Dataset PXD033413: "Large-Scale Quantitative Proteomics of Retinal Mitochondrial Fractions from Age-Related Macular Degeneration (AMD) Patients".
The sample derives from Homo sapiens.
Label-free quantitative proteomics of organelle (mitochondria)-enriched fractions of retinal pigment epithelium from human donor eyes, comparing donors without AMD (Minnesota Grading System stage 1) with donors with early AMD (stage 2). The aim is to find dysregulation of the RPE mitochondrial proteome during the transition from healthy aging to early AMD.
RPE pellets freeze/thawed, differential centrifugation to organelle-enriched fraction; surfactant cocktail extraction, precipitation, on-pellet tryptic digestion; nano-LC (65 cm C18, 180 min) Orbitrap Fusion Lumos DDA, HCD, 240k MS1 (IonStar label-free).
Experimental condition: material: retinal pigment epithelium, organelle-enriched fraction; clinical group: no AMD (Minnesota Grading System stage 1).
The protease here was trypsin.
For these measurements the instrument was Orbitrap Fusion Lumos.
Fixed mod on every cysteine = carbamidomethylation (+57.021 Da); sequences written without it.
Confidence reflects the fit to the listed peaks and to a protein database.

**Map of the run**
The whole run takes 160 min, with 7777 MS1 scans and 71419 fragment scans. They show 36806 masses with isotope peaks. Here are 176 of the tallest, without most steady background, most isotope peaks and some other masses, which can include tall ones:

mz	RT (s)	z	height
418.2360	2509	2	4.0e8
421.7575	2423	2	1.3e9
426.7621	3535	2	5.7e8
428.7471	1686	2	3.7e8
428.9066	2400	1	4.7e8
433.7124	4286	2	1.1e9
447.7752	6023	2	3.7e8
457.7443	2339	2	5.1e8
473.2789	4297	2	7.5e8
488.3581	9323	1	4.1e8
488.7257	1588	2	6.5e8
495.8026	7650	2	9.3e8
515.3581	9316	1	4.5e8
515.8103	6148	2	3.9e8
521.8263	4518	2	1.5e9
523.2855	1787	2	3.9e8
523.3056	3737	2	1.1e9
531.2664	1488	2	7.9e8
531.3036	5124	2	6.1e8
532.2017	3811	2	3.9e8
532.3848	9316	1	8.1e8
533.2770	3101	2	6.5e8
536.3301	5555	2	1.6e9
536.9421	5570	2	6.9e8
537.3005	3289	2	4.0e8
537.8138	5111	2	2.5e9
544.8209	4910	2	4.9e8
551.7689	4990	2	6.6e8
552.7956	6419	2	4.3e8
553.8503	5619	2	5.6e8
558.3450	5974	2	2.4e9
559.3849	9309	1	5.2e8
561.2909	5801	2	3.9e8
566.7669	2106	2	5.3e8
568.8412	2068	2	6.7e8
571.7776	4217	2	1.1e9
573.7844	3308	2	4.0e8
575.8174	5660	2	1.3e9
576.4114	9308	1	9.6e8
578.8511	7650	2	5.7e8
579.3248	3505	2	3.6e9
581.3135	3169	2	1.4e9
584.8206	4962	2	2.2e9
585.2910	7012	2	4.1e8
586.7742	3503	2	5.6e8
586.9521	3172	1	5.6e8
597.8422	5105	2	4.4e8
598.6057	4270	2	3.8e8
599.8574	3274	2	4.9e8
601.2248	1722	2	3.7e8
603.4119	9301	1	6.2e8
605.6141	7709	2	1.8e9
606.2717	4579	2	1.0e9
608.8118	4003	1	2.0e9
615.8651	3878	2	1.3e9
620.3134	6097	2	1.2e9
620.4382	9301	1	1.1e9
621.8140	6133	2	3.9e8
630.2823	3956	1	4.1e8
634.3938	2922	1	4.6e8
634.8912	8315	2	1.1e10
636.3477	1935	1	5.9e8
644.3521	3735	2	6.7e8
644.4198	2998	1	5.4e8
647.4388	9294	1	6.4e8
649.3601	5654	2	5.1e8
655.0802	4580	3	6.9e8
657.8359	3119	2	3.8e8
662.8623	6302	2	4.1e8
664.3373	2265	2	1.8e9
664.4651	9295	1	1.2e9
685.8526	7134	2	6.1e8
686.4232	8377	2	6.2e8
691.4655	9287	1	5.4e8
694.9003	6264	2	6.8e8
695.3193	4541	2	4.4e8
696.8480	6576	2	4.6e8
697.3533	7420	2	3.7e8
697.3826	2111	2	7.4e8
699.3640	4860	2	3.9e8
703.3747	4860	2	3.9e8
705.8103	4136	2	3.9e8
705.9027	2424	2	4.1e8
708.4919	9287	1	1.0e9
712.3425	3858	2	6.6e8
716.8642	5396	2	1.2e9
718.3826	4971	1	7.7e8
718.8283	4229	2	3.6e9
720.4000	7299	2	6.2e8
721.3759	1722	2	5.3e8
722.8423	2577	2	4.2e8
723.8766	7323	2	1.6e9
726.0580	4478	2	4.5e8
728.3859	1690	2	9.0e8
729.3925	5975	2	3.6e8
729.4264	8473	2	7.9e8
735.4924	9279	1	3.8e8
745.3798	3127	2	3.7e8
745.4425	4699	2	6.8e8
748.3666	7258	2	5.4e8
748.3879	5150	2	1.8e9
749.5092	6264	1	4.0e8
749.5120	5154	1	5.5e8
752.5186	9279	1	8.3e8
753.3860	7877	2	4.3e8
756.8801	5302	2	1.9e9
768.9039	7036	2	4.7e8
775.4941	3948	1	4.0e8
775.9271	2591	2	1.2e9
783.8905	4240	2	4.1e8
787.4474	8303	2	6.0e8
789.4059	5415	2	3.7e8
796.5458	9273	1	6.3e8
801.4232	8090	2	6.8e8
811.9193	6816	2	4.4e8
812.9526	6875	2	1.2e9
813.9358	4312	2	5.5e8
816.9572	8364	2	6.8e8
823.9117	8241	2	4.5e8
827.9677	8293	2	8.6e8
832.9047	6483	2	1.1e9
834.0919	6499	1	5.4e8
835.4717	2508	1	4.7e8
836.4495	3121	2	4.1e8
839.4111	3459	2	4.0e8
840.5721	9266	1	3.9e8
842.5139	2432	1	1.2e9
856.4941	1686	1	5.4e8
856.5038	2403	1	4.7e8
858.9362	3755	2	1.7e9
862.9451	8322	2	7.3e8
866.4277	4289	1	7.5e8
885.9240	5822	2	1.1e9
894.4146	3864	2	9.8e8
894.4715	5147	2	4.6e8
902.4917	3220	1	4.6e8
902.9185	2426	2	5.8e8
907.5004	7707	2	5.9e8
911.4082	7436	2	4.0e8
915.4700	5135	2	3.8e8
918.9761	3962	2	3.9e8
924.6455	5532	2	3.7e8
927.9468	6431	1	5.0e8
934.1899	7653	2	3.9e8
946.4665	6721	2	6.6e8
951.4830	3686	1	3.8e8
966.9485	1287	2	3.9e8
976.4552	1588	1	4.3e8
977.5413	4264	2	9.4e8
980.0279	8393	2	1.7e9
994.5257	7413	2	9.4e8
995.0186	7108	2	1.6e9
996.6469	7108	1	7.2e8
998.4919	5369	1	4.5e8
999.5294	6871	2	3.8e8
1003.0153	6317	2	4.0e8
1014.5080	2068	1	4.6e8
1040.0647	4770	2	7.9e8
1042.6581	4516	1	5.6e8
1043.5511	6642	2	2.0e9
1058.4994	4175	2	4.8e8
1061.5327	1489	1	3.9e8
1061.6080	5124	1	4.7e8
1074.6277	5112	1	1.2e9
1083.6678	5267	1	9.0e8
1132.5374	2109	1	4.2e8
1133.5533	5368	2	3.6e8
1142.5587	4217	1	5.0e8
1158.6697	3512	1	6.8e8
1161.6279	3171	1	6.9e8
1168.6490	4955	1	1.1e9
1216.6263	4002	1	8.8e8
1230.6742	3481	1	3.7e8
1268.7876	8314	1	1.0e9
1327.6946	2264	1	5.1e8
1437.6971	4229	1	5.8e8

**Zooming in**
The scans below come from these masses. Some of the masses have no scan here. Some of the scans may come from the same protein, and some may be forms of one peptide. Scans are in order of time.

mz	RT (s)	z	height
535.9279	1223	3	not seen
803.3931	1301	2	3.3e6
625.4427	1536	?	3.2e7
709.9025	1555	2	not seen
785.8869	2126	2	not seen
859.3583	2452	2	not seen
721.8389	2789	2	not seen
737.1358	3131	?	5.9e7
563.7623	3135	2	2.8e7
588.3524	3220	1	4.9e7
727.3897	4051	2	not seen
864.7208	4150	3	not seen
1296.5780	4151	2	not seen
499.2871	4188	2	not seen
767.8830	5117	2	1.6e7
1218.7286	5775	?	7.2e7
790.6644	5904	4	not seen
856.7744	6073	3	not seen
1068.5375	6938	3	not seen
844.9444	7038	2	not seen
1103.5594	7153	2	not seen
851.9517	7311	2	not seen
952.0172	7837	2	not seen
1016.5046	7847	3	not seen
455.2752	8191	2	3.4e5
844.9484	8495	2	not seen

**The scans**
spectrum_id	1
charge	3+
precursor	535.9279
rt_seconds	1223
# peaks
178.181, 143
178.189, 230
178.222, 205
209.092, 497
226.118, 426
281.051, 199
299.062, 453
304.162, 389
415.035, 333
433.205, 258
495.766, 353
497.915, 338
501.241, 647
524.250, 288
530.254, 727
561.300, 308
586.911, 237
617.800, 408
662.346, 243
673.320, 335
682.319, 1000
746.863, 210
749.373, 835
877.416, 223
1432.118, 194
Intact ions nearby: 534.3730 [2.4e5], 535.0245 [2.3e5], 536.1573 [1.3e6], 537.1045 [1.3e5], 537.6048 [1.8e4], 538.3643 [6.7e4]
Peak identities: 304.162 is y2; 433.205 is y3; 561.300 is y4; 662.346 is y5; 749.373 is y6; 495.766 is y8(2+); 617.800 is y10(2+); 682.319 is y11(2+); 497.915 is y12(3+); 673.320 is y11-H2O(2+); 226.118 is b2-NH3; 530.254 is prec-NH3(3+)
Best match: NKEEDLQSTKEER [0.99]

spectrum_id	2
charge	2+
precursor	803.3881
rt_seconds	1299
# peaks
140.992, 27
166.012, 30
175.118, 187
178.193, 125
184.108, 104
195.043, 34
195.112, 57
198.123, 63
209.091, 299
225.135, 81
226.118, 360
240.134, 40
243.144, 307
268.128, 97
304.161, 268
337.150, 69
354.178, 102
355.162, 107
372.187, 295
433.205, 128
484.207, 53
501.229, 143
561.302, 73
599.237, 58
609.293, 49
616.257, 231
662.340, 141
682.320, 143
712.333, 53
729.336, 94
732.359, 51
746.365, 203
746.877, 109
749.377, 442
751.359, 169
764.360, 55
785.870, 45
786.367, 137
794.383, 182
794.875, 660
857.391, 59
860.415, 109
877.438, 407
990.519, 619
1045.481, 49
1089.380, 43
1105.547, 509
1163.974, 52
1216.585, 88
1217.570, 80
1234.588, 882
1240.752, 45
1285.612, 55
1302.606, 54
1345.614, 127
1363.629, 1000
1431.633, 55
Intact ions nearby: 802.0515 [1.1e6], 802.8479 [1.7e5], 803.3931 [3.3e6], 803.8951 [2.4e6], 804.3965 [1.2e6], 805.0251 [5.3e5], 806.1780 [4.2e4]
Same neutral mass as scan 1, at another charge. The peaks in common include that scan's y2, y3, y4, y5, y6 and y11(2+).
Peak identities: 175.118 is y1; 304.161 is y2; 433.205 is y3; 561.302 is y4; 662.340 is y5; 749.377 is y6; 877.438 is y7; 990.519 is y8; 1105.547 is y9; 1234.588 is y10; 1363.629 is y11; 682.320 is y11(2+); 746.365 is y12(2+); 243.144 is b2; 372.187 is b3; 501.229 is b4; 616.257 is b5; 729.336 is b6; 857.391 is b7; 1045.481 is b9; 1302.606 is b11; 860.415 is y7-NH3; 1216.585 is y10-H2O; 1217.570 is y10-NH3; 1345.614 is y11-H2O; 225.135 is b2-H2O; 226.118 is b2-NH3; 354.178 is b3-H2O; 355.162 is b3-NH3; 484.207 is b4-NH3; 794.383 is prec-H2O(2+); 794.875 is prec-NH3(2+)
Best match: NKEEDLQSTKEER [0.99]

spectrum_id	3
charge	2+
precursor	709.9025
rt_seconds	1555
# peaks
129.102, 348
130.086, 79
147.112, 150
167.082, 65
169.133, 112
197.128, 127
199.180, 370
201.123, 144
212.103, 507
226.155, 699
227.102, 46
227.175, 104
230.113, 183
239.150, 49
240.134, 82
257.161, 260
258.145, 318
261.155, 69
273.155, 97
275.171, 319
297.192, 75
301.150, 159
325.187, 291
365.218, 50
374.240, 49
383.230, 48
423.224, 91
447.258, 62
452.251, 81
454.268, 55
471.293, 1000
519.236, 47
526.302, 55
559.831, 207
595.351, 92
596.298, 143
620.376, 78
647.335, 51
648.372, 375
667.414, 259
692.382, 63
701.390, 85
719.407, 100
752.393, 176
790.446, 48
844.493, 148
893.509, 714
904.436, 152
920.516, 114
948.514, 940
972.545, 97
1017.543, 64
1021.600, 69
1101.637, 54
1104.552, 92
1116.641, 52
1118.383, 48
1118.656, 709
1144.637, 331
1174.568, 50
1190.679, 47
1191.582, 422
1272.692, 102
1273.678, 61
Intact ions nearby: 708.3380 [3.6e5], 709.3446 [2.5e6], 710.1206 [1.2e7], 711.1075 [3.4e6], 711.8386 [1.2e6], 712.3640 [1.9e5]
Peak identities: 147.112 is y1; 275.171 is y2; 374.240 is y3; 471.293 is y4; 667.414 is y6; 893.509 is y8; 447.258 is y8(2+); 1021.600 is y9; 1118.656 is y10; 559.831 is y10(2+); 595.351 is y11(2+); 230.113 is b3; 301.150 is b4; 526.302 is b6; 752.393 is b8; 948.514 is b10; 1144.637 is b12; 1272.692 is b13; 129.102 is y1-H2O; 130.086 is y1-NH3; 257.161 is y2-H2O; 258.145 is y2-NH3; 454.268 is y4-NH3; 1101.637 is y10-NH3; 212.103 is b3-H2O; 273.155 is a4; 920.516 is a10; 1116.641 is a12; 701.390 is prec-NH3(2+); 169.133 is int PV-CO; 197.128 is int PV; 226.155 is int PK; 227.102 is int PE; 240.134 is int AAP; 297.192 is int APK; 325.187 is int PVQ; 423.224 is int PEPV; 452.251 is int PKPE; 648.372 is int PKPEPV
Best match: ASAAPKPEPVPVQK [0.99]

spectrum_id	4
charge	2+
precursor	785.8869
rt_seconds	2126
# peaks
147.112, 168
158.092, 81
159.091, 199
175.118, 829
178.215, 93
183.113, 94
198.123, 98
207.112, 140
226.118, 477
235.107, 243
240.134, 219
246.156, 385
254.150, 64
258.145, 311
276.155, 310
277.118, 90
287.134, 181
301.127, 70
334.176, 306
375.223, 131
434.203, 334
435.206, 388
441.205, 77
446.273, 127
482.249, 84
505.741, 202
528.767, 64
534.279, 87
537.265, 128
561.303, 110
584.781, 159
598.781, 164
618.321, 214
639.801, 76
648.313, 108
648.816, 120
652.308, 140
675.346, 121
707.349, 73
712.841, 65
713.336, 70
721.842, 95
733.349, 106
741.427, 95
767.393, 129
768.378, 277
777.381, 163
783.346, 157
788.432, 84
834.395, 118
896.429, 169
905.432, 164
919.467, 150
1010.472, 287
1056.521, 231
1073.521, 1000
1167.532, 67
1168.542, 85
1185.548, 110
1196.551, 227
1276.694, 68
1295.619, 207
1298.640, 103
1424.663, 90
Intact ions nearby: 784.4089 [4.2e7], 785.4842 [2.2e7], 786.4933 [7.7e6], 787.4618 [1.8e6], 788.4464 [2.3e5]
Peak identities: 147.112 is y1; 276.155 is y2; 375.223 is y3; 561.303 is y4; 675.346 is y5; 788.432 is y6; 919.467 is y7; 1056.521 is y8; 528.767 is y8(2+); 721.842 is y11(2+); 258.145 is b2; 652.308 is b5; 783.346 is b6; 896.429 is b7; 1010.472 is b8; 505.741 is b8(2+); 1196.551 is b9; 598.781 is b9(2+); 1295.619 is b10; 648.313 is b10(2+); 1424.663 is b11; 712.841 is b11(2+); 1168.542 is y9-NH3; 584.781 is y9-NH3(2+); 240.134 is b2-H2O; 639.801 is b10-NH3(2+); 777.381 is prec-NH3(2+); 301.127 is int NW; 159.091 is immonium W; 648.816 is b10(2+) 13C; 713.336 is b11(2+) 13C
Best match: KEQEHMINWVEK [0.99]

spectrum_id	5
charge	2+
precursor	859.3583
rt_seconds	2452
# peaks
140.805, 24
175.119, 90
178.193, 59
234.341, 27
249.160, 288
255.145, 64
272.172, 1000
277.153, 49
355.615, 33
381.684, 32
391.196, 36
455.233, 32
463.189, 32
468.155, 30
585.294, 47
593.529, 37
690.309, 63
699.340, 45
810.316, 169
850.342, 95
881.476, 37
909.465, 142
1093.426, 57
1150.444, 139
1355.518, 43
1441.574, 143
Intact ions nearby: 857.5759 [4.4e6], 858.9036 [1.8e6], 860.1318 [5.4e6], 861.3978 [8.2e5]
Peak identities: 175.119 is y1; 272.172 is y2; 690.309 is y6; 850.342 is y7; 1093.426 is y9; 1150.444 is y10; 1441.574 is y13; 277.153 is b2; 255.145 is y2-NH3; 249.160 is a2
Best match: YISGFGNECSSEDPR [0.99]

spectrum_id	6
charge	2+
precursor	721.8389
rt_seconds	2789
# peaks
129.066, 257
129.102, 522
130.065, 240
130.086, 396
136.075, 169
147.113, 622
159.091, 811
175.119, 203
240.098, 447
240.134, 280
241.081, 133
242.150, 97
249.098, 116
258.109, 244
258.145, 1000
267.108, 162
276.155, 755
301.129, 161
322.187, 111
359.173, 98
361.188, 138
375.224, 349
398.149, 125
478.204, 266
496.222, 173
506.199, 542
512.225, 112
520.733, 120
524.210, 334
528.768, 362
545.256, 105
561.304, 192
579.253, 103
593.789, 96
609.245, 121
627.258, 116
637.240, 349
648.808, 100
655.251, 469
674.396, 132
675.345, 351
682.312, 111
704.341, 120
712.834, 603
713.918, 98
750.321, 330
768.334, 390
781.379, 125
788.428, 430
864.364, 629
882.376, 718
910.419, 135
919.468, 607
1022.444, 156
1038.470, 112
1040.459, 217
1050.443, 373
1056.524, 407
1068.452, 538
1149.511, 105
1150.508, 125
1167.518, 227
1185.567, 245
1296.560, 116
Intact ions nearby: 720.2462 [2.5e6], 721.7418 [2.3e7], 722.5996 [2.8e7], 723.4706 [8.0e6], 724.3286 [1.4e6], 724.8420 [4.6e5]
Against scan 4, the neutral mass is about 128.10 Da lighter. The peaks in common include that scan's y2, y3, y4, y5, y6, y7, y8 and y8(2+). Moved by the same mass: scan 4's b5 to 524.210 (b4 here), b6 to 655.251 (b5 here), b7 to 768.334 (b6 here), b8 to 882.376 (b7 here), b9 to 1068.452 (b8 here).
Peak identities: 147.113 is y1; 276.155 is y2; 375.224 is y3; 561.304 is y4; 675.345 is y5; 788.428 is y6; 919.468 is y7; 1056.524 is y8; 528.768 is y8(2+); 1185.567 is y9; 258.109 is b2; 524.210 is b4; 655.251 is b5; 768.334 is b6; 882.376 is b7; 1068.452 is b8; 1167.518 is b9; 1296.560 is b10; 129.102 is y1-H2O; 130.086 is y1-NH3; 258.145 is y2-H2O; 648.808 is y10-NH3(2+); 240.098 is b2-H2O; 241.081 is b2-NH3; 506.199 is b4-H2O; 637.240 is b5-H2O; 750.321 is b6-H2O; 864.364 is b7-H2O; 1050.443 is b8-H2O; 1149.511 is b9-H2O; 1150.508 is b9-NH3; 627.258 is a5; 1040.459 is a8; 712.834 is prec-H2O(2+); 249.098 is int EH-H2O; 267.108 is int EH; 301.129 is int NW; 359.173 is int MIN; 398.149 is int EHM; 545.256 is int MINW; 159.091 is immonium W
Best match: EQEHMINWVEK [0.99]

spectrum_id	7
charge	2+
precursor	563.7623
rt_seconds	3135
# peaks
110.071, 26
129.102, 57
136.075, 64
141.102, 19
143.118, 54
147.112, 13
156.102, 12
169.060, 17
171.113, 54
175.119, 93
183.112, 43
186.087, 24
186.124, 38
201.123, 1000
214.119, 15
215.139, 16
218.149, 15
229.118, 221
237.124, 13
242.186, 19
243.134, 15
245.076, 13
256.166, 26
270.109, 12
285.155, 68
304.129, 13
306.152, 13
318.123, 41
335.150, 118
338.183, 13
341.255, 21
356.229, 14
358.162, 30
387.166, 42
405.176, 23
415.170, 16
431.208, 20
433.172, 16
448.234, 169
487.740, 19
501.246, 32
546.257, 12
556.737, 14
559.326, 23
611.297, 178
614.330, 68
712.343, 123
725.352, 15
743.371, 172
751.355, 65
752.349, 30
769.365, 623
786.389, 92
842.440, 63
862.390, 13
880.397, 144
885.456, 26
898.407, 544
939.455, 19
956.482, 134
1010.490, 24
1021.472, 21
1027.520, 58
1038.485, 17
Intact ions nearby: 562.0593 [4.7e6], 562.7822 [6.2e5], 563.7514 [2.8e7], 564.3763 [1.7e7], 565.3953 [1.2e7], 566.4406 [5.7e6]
Peak identities: 175.119 is y1; 335.150 is y2; 448.234 is y3; 611.297 is y4; 306.152 is y4(2+); 712.343 is y5; 769.365 is y6; 898.407 is y7; 229.118 is b2; 358.162 is b3; 318.123 is y2-NH3; 431.208 is y3-NH3; 751.355 is y6-H2O; 880.397 is y7-H2O; 201.123 is a2; 215.139 is int LE-CO; 243.134 is int LE; 136.075 is immonium Y
Best match: DLEGTYLCR [0.99]

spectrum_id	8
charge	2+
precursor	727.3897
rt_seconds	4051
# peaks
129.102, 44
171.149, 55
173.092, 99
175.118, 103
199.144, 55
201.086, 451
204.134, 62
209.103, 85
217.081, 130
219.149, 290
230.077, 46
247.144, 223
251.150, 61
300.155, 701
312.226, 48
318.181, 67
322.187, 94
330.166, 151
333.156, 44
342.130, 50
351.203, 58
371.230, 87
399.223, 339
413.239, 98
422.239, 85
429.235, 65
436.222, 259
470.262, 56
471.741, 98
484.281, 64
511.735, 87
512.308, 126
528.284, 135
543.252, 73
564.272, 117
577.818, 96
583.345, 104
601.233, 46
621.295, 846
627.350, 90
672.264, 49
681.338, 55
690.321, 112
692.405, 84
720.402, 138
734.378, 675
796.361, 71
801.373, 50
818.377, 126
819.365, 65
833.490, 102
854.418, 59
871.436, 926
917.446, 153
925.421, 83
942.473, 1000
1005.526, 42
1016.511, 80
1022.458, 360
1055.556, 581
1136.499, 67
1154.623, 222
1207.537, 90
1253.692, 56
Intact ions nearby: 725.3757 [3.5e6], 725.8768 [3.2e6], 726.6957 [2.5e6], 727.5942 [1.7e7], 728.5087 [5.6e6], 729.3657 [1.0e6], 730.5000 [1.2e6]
Peak identities: 175.118 is y1; 564.272 is y6; 621.295 is y7; 734.378 is y8; 871.436 is y9; 436.222 is y9(2+); 942.473 is y10; 471.741 is y10(2+); 1055.556 is y11; 528.284 is y11(2+); 1154.623 is y12; 577.818 is y12(2+); 1253.692 is y13; 627.350 is y13(2+); 201.086 is b2; 300.155 is b3; 399.223 is b4; 512.308 is b5; 583.345 is b6; 720.402 is b7; 833.490 is b8; 854.418 is y9-NH3; 173.092 is a2; 371.230 is a4; 692.405 is a7; 171.149 is int VV-CO; 199.144 is int VV; 209.103 is int AH; 251.150 is int HL; 312.226 is int VVL; 322.187 is int LAH
Best match: AEVVLAHLGGGSTSR [0.99]

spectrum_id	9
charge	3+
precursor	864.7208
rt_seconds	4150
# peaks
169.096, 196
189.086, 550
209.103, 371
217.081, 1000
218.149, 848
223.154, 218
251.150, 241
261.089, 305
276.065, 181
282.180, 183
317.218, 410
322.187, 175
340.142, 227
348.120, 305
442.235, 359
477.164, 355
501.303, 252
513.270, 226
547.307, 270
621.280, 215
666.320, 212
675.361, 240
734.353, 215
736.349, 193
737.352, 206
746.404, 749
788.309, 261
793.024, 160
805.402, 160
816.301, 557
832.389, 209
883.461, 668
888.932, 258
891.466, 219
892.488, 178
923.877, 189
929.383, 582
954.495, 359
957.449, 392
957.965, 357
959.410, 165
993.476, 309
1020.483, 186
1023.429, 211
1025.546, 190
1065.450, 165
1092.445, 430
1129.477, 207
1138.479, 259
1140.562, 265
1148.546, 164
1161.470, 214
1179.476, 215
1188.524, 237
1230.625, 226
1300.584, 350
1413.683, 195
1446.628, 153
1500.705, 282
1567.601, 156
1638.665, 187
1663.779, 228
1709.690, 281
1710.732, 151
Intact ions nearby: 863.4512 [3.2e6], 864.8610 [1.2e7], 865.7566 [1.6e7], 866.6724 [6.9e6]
Peak identities: 218.149 is y2; 317.218 is y3; 547.307 is y5; 675.361 is y6; 746.404 is y7; 883.461 is y8; 442.235 is y8(2+); 954.495 is y9; 1025.546 is y10; 513.270 is y10(2+); 1140.562 is y11; 1300.584 is y12; 1413.683 is y13; 1500.705 is y14; 1663.779 is y15; 832.389 is y15(2+); 888.932 is y16(2+); 957.449 is y17(2+); 217.081 is b2; 348.120 is b3; 477.164 is b4; 816.301 is b7; 929.383 is b8; 1092.445 is b9; 1179.476 is b10; 1567.601 is b13; 1638.665 is b14; 1709.690 is b15; 923.877 is b16(2+); 1023.429 is b18(2+); 1138.479 is b20(2+); 1161.470 is b10-H2O; 1065.450 is b19-NH3(2+); 1129.477 is b20-H2O(2+); 189.086 is a2; 788.309 is a7; 209.103 is int AH; 223.154 is int HL-CO; 251.150 is int HL; 261.089 is int EM; 276.065 is int CD; 322.187 is int AHL; 340.142 is int MAH
Best match: SEMEMAHLYSLCDAAHAQTEVAK [0.99]

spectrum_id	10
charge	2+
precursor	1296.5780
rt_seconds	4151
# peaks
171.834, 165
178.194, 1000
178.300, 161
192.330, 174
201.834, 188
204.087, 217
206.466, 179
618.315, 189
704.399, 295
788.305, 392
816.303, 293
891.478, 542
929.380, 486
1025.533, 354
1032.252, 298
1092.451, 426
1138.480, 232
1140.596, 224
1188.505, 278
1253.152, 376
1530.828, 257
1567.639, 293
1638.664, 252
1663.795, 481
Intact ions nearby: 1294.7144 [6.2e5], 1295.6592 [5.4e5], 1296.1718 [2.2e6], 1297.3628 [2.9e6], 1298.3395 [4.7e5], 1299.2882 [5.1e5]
Same neutral mass as scan 9, at another charge and at about the same time. Recurring here: scan 9's b7, b8, b9, b14, b20(2+), y10 and y15.
Peak identities: 1025.533 is y10; 1663.795 is y15; 816.303 is b7; 929.380 is b8; 1092.451 is b9; 1567.639 is b13; 1638.664 is b14; 1138.480 is b20(2+); 788.305 is a7
Best match: SEMEMAHLYSLCDAAHAQTEVAK [0.90]

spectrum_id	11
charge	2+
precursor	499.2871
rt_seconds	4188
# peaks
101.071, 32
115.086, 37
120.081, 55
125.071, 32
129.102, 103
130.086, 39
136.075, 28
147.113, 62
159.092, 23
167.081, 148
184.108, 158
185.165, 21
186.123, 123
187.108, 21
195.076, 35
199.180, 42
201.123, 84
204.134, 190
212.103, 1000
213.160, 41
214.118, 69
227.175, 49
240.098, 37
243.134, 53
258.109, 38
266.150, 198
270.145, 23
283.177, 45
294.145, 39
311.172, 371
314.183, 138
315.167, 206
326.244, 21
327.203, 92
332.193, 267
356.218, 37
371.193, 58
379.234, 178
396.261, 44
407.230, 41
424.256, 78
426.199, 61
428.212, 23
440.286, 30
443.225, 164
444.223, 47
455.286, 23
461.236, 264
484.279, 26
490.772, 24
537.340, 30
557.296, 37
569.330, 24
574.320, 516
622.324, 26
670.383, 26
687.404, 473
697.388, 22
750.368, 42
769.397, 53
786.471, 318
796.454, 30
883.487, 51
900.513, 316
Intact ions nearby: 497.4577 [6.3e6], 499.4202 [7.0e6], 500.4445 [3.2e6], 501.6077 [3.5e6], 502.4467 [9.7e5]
Peak identities: 147.113 is y1; 204.134 is y2; 332.193 is y3; 461.236 is y4; 574.320 is y5; 687.404 is y6; 786.471 is y7; 900.513 is y8; 212.103 is b2; 311.172 is b3; 424.256 is b4; 537.340 is b5; 129.102 is y1-H2O; 130.086 is y1-NH3; 186.123 is y2-H2O; 187.108 is y2-NH3; 314.183 is y3-H2O; 315.167 is y3-NH3; 443.225 is y4-H2O; 557.296 is y5-NH3; 670.383 is y6-NH3; 883.487 is y8-NH3; 195.076 is b2-NH3; 294.145 is b3-NH3; 407.230 is b4-NH3; 184.108 is a2; 283.177 is a3; 396.261 is a4; 490.772 is prec-NH3(2+); 185.165 is int VL-CO; 199.180 is int LL-CO; 213.160 is int VL; 214.118 is int NV; 227.175 is int LL; 240.098 is int EQ-H2O; 243.134 is int LE; 258.109 is int EQ; 326.244 is int VLL; 327.203 is int NVL; 356.218 is int LLE; 371.193 is int LEQ; 428.212 is int LEQG; 440.286 is int NVLL; 455.286 is int VLLE; 484.279 is int LLEQ; 101.071 is immonium Q
Best match: PNVLLEQGK [0.99]

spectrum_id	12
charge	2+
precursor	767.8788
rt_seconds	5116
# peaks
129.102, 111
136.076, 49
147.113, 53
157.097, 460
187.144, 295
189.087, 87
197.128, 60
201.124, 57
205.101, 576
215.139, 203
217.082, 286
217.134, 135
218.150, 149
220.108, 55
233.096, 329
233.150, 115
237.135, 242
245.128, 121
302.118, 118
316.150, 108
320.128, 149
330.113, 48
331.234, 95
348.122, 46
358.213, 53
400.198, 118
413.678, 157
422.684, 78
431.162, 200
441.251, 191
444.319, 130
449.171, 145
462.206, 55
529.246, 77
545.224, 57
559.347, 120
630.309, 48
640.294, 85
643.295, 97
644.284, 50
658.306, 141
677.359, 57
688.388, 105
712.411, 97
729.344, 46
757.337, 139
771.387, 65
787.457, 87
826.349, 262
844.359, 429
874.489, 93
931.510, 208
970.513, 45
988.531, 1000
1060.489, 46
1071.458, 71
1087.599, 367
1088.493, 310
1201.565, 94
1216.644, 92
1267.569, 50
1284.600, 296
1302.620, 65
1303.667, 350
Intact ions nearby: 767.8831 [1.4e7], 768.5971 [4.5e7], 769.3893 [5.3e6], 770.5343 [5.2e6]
Peak identities: 233.150 is y2; 237.135 is b2; 400.198 is b3; 529.246 is b4; 643.295 is b5; 757.337 is b6; 844.359 is b7; 422.684 is b7(2+); 1088.493 is b9; 1201.565 is b10; 1302.620 is b11; 215.139 is y2-H2O; 826.349 is b7-H2O; 413.678 is b7-H2O(2+); 462.206 is b8-H2O(2+); 1071.458 is b9-NH3; 1284.600 is b11-H2O; 1060.489 is a9; 358.213 is int PFL; 136.076 is immonium Y
Best match: VHYENNSPFLTIT [0.99]

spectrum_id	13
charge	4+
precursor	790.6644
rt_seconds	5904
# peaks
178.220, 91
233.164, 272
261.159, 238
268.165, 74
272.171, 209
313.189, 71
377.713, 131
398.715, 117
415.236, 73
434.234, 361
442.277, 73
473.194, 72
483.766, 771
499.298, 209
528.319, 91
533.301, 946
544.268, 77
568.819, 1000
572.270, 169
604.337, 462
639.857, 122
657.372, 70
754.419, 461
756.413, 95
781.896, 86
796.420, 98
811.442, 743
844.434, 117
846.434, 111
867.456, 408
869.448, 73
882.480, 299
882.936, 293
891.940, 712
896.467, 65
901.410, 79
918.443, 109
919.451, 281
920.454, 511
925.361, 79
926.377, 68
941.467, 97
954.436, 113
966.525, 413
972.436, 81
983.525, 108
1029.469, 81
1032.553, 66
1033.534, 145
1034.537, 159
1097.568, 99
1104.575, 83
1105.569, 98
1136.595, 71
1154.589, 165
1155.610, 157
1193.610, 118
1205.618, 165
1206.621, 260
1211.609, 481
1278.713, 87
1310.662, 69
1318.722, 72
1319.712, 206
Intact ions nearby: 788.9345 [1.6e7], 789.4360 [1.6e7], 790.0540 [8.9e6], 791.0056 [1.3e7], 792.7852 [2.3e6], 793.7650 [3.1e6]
Peak identities: 272.171 is y2; 442.277 is y4; 499.298 is y5; 657.372 is y7; 754.419 is y8; 377.713 is y8(2+); 811.442 is y9; 882.480 is y10; 983.525 is y11; 1097.568 is y13; 1154.589 is y14; 1211.609 is y15; 891.940 is y22(2+); 941.467 is y23(2+); 796.420 is b8; 398.715 is b8(2+); 867.456 is b9; 434.234 is b9(2+); 966.525 is b10; 483.766 is b10(2+); 533.301 is b11(2+); 568.819 is b12(2+); 604.337 is b13(2+); 1278.713 is b14; 639.857 is b14(2+); 1193.610 is y15-H2O; 882.936 is y22-H2O(2+); 268.165 is int AVP; 313.189 is int SKP
Best match: (+42.01)-AASKPVEAAVVAAAVPSSGSGVGGGGTAGPGTGGLPR [0.99]

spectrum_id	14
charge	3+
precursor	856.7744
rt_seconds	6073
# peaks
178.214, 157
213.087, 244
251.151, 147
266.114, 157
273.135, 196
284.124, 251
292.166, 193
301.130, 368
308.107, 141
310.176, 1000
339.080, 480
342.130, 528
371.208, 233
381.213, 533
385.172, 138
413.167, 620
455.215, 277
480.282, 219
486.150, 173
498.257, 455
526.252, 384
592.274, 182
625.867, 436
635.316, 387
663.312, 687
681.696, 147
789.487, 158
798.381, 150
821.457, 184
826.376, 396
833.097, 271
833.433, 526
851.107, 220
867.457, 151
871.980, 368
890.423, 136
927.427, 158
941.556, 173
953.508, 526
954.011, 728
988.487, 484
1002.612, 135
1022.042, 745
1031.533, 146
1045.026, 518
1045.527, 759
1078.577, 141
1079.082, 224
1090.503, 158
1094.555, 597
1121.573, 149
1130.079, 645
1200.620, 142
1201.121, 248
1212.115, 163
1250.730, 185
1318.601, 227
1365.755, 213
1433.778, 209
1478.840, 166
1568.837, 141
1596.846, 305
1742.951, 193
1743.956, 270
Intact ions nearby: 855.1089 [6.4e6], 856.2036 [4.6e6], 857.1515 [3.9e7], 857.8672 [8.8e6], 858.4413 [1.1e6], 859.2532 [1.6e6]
Peak identities: 310.176 is y2; 381.213 is y3; 480.282 is y4; 789.487 is y7; 1002.612 is y9; 1250.730 is y11; 625.867 is y11(2+); 1365.755 is y12; 1478.840 is y13; 821.457 is y14(2+); 1742.951 is y15; 871.980 is y15(2+); 953.508 is y16(2+); 1022.042 is y17(2+); 1078.577 is y18(2+); 1200.620 is y20(2+); 833.097 is y21(3+); 284.124 is b3; 413.167 is b4; 526.252 is b5; 663.312 is b6; 826.376 is b7; 927.427 is b8; 1318.601 is b11; 890.423 is b15(2+); 988.487 is b17(2+); 1045.026 is b18(2+); 1094.555 is b19(2+); 1130.079 is b20(2+); 292.166 is y2-H2O; 266.114 is b3-H2O; 455.215 is b8-H2O(2+); 1121.573 is b20-NH3(2+); 385.172 is a4; 498.257 is a5; 635.316 is a6; 798.381 is a7; 851.107 is prec-NH3(3+); 213.087 is int PD; 251.151 is int LH; 273.135 is int HY-CO; 301.130 is int HY; 342.130 is int PDE; 592.274 is int PDELH; 833.433 is y21(3+) 13C; 954.011 is y16(2+) 13C; 1045.527 is b18(2+) 13C; 1079.082 is y18(2+) 13C; 1201.121 is y20(2+) 13C; 1743.956 is y15 13C
Best match: APDELHYTYLDTFGRPVIVAYK [0.99]

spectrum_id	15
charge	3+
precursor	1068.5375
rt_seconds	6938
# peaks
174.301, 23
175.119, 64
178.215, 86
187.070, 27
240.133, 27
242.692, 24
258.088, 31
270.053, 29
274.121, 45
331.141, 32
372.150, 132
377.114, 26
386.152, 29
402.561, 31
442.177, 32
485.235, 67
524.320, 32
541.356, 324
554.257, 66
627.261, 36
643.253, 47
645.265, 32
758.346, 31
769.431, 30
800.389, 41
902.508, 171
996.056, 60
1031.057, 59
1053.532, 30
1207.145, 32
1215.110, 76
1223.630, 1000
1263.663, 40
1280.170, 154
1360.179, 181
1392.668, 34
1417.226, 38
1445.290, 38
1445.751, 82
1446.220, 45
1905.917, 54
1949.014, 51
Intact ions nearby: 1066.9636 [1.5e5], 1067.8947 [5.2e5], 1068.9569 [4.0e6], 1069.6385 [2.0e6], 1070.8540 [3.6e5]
Peak identities: 175.119 is y1; 541.356 is y4; 902.508 is y16(2+); 1031.057 is y19(2+); 1223.630 is y22(2+); 1280.170 is y23(2+); 1360.179 is y24(2+); 187.070 is b2; 372.150 is b4; 485.235 is b5; 645.265 is b6; 758.346 is b7; 1215.110 is y22-NH3(2+); 627.261 is b6-H2O; 258.088 is int PC; 274.121 is int LC; 331.141 is int GLC
Best match: DAQGLCIPCQAGEPGLLVGQINQQDPLRR [0.90]

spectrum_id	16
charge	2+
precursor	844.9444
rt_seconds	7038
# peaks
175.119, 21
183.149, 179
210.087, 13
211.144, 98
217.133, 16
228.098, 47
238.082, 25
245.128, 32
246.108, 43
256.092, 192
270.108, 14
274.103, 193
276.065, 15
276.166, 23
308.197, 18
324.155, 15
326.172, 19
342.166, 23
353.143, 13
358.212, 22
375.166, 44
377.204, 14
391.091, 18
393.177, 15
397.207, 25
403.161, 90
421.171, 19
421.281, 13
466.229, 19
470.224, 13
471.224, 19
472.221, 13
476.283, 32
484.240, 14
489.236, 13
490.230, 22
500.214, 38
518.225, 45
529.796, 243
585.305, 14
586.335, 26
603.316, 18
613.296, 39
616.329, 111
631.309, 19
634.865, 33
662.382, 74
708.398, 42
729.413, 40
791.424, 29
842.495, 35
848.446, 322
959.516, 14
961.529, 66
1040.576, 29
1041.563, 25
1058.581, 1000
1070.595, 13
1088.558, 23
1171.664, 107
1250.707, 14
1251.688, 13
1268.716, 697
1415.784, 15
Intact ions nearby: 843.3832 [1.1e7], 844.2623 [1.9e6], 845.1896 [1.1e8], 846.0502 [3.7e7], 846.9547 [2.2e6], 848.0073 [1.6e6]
Peak identities: 175.119 is y1; 276.166 is y2; 476.283 is y4; 662.382 is y6; 791.424 is y7; 848.446 is y8; 961.529 is y9; 1058.581 is y10; 529.796 is y10(2+); 1171.664 is y11; 586.335 is y11(2+); 1268.716 is y12; 634.865 is y12(2+); 1415.784 is y13; 708.398 is y13(2+); 274.103 is b3; 421.171 is b4; 518.225 is b5; 631.309 is b6; 358.212 is y3-NH3; 1040.576 is y10-H2O; 1041.563 is y10-NH3; 1250.707 is y12-H2O; 1251.688 is y12-NH3; 256.092 is b3-H2O; 403.161 is b4-H2O; 500.214 is b5-H2O; 613.296 is b6-H2O; 246.108 is a3; 393.177 is a4; 490.230 is a5; 603.316 is a6; 183.149 is int PL-CO; 211.144 is int PL; 217.133 is int FP-CO; 245.128 is int FP; 308.197 is int PLP; 397.207 is int PIGE; 421.281 is int PLPI; 484.240 is int PIGES
Best match: DGTFPLPIGESVTVTR [0.99]

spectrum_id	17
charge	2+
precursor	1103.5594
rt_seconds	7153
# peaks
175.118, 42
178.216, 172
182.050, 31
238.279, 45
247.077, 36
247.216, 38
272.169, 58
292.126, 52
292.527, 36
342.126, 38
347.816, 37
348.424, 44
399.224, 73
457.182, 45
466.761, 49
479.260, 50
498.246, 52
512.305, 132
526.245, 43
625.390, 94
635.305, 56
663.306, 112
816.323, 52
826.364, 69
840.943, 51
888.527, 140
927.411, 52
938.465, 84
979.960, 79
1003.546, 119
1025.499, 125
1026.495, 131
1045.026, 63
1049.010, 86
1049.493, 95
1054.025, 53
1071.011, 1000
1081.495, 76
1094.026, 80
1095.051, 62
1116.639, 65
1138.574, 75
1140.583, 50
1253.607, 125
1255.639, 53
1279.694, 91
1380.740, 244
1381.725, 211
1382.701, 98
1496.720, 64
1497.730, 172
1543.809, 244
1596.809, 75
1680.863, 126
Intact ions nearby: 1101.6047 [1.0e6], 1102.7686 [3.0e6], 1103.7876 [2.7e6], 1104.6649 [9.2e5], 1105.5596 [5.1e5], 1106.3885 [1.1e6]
Relative to scan 14, the neutral mass is about 362.20 Da lighter. The peaks in common include that scan's b5, b6, b7, b8 and b18(2+). Moved by the same mass, divided by the ion's charge: that scan's y11 to 888.527 (y8 here), y12 to 1003.546 (y9 here), y13 to 1116.639 (y10 here), y15 to 1380.740 (y12 here), y17(2+) to 840.943 (y14(2+) here).
Peak identities: 888.527 is y8; 1003.546 is y9; 1116.639 is y10; 1279.694 is y11; 1380.740 is y12; 1543.809 is y13; 1680.863 is y14; 840.943 is y14(2+); 526.245 is b5; 663.306 is b6; 826.364 is b7; 927.411 is b8; 1045.026 is b18(2+); 979.960 is b17-NH3(2+); 1095.051 is prec-NH3(2+); 342.126 is int PDE
Best match: APDELHYTYLDTFGRPVIV [0.90]

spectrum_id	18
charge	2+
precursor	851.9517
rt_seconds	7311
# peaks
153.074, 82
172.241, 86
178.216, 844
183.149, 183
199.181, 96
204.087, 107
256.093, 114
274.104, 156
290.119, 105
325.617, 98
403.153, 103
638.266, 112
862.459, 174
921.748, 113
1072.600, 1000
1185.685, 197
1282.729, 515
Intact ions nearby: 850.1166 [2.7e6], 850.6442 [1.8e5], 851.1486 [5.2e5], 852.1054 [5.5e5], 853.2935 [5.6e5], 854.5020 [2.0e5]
Peak identities: 862.459 is y8; 1072.600 is y10; 1185.685 is y11; 1282.729 is y12; 274.104 is b3; 256.093 is b3-H2O
Best match: DGTFPLPIGE(+14.02)SVTVTR [0.25]; or DGTFPLPIGESVTVTR(+14.02) [0.10]
The peaks do not settle the modification site.

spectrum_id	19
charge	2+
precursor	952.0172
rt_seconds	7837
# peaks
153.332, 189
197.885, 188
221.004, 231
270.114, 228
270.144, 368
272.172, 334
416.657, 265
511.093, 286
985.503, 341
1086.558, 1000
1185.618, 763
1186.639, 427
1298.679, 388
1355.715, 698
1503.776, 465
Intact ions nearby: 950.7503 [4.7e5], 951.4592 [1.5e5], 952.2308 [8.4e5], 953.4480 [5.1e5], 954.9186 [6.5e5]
Peak identities: 272.172 is y2; 985.503 is y9; 1086.558 is y10; 1185.618 is y11; 1355.715 is y13; 270.144 is b3-H2O
Best match: TSVLFGLVTGTENQLAPR [0.90]

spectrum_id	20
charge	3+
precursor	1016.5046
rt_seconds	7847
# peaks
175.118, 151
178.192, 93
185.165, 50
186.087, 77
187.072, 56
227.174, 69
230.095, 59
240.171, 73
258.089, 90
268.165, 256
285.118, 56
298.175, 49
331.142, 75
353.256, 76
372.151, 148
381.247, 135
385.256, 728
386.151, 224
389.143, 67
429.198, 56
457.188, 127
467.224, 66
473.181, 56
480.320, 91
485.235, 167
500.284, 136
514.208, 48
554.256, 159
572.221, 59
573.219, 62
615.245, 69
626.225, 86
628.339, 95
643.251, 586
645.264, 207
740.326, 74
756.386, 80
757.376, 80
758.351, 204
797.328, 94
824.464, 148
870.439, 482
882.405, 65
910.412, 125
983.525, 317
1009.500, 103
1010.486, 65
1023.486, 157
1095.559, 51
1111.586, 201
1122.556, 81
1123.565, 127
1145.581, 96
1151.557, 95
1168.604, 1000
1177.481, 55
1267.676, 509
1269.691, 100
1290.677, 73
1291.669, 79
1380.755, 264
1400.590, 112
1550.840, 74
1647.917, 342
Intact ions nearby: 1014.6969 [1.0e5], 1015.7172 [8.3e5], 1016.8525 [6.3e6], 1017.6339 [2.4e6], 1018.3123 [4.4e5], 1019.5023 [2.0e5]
Against scan 15, this peptide measures about 156.10 Da lighter. Recurring here: that scan's b2, b4, b5, b6, b7 and y1. Shifted by that mass, divided by the ion's charge: that scan's y4 to 385.256 (y3 here), y16(2+) to 824.464 (y15(2+) here), y22(2+) to 1145.581 (y21(2+) here).
Peak identities: 175.118 is y1; 385.256 is y3; 500.284 is y4; 628.339 is y5; 870.439 is y7; 983.525 is y8; 1111.586 is y9; 1168.604 is y10; 1267.676 is y11; 1380.755 is y12; 1647.917 is y15; 824.464 is y15(2+); 1145.581 is y21(2+); 187.072 is b2; 372.151 is b4; 485.235 is b5; 645.264 is b6; 758.351 is b7; 1400.590 is b13; 467.224 is b5-H2O; 186.087 is int QG; 227.174 is int LL; 230.095 is int PC-CO; 258.089 is int PC; 268.165 is int PGL; 331.142 is int GLC; 381.247 is int PGLL; 386.151 is int PCQ; 457.188 is int PCQA; 480.320 is int PGLLV; 514.208 is int PCQAG; 643.251 is int PCQAGE
Best match: DAQGLCIPCQAGEPGLLVGQINQQDPLR [0.99]

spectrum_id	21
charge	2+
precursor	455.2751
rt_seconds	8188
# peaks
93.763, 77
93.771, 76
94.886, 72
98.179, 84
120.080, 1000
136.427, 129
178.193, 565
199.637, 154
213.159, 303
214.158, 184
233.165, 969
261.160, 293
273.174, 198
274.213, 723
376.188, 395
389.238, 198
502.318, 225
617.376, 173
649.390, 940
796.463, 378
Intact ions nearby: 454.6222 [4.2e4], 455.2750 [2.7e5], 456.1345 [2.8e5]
Peak identities: no assignments
Best match: no reliable match

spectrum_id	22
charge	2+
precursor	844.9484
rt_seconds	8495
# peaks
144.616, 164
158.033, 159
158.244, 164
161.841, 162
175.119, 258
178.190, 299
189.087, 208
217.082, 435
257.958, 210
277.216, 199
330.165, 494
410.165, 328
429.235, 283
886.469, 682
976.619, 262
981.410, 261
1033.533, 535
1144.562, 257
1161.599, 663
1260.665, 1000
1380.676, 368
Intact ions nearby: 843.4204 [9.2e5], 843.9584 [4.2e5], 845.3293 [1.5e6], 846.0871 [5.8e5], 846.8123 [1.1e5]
Peak identities: no assignments
Best match: no confident match

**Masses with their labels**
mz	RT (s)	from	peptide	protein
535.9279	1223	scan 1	NKEEDLQSTKEER	ERLEC1
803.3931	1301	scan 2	NKEEDLQSTKEER	ERLEC1
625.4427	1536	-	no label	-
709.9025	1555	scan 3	ASAAPKPEPVPVQK	PDLIM5
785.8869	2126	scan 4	KEQEHMINWVEK	ATP5PB
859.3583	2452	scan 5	YISGFGNECSSEDPR	HGD
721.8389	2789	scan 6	EQEHMINWVEK	ATP5PB
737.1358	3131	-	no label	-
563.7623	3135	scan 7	DLEGTYLCR	ICAM1
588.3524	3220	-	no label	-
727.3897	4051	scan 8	AEVVLAHLGGGSTSR	RPN1
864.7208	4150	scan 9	SEMEMAHLYSLCDAAHAQTEVAK	TOMM70
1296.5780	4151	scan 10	SEMEMAHLYSLCDAAHAQTEVAK	TOMM70
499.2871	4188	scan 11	PNVLLEQGK	CS
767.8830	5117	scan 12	VHYENNSPFLTIT	RPN1
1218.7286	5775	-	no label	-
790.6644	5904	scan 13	(+42.01)-AASKPVEAAVVAAAVPSSGSGVGGGGTAGPGTGGLPR	TOMM70
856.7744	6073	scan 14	APDELHYTYLDTFGRPVIVAYK	RPN1
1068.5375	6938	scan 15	DAQGLCIPCQAGEPGLLVGQINQQDPLRR	SLC27A1
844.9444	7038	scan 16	DGTFPLPIGESVTVTR	ICAM1
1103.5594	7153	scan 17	APDELHYTYLDTFGRPVIV	RPN1
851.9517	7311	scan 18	DGTFPLPIGE(+14.02)SVTVTR (only a guess)	ICAM1, if the peptide is right
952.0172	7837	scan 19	TSVLFGLVTGTENQLAPR	COG1
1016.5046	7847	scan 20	DAQGLCIPCQAGEPGLLVGQINQQDPLR	SLC27A1
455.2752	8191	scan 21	no label	-
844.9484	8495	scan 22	no label	-

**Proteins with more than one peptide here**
- Scans 4 and 6: 2 peptides of ATP synthase peripheral stalk subunit b, mitochondrial (ATP5PB, P24539). These scans cover residues 210-221 of its 256 residues.
- Scans 7 and 16: 2 peptides of Intercellular adhesion molecule 1 (ICAM1, P05362). These scans cover residues 434-458 of its 532 residues. Scan 18 may belong here too.
- Scans 8, 12, 14 and 17: 4 peptides of Dolichyl-diphosphooligosaccharide--protein glycosyltransferase subunit 1 (RPN1, P04843). These scans cover residues 51-65, 216-228 and 392-413 of its 607 residues.
- Scans 9, 10 and 13: 2 peptides of Mitochondrial import receptor subunit TOM70 (TOMM70, O94826). These scans cover residues 2-38 and 577-599 of its 608 residues.
- Scans 15 and 20: 2 peptides of Long-chain fatty acid transport protein 1 (SLC27A1, Q6PCB7). These scans cover residues 434-462 of its 646 residues.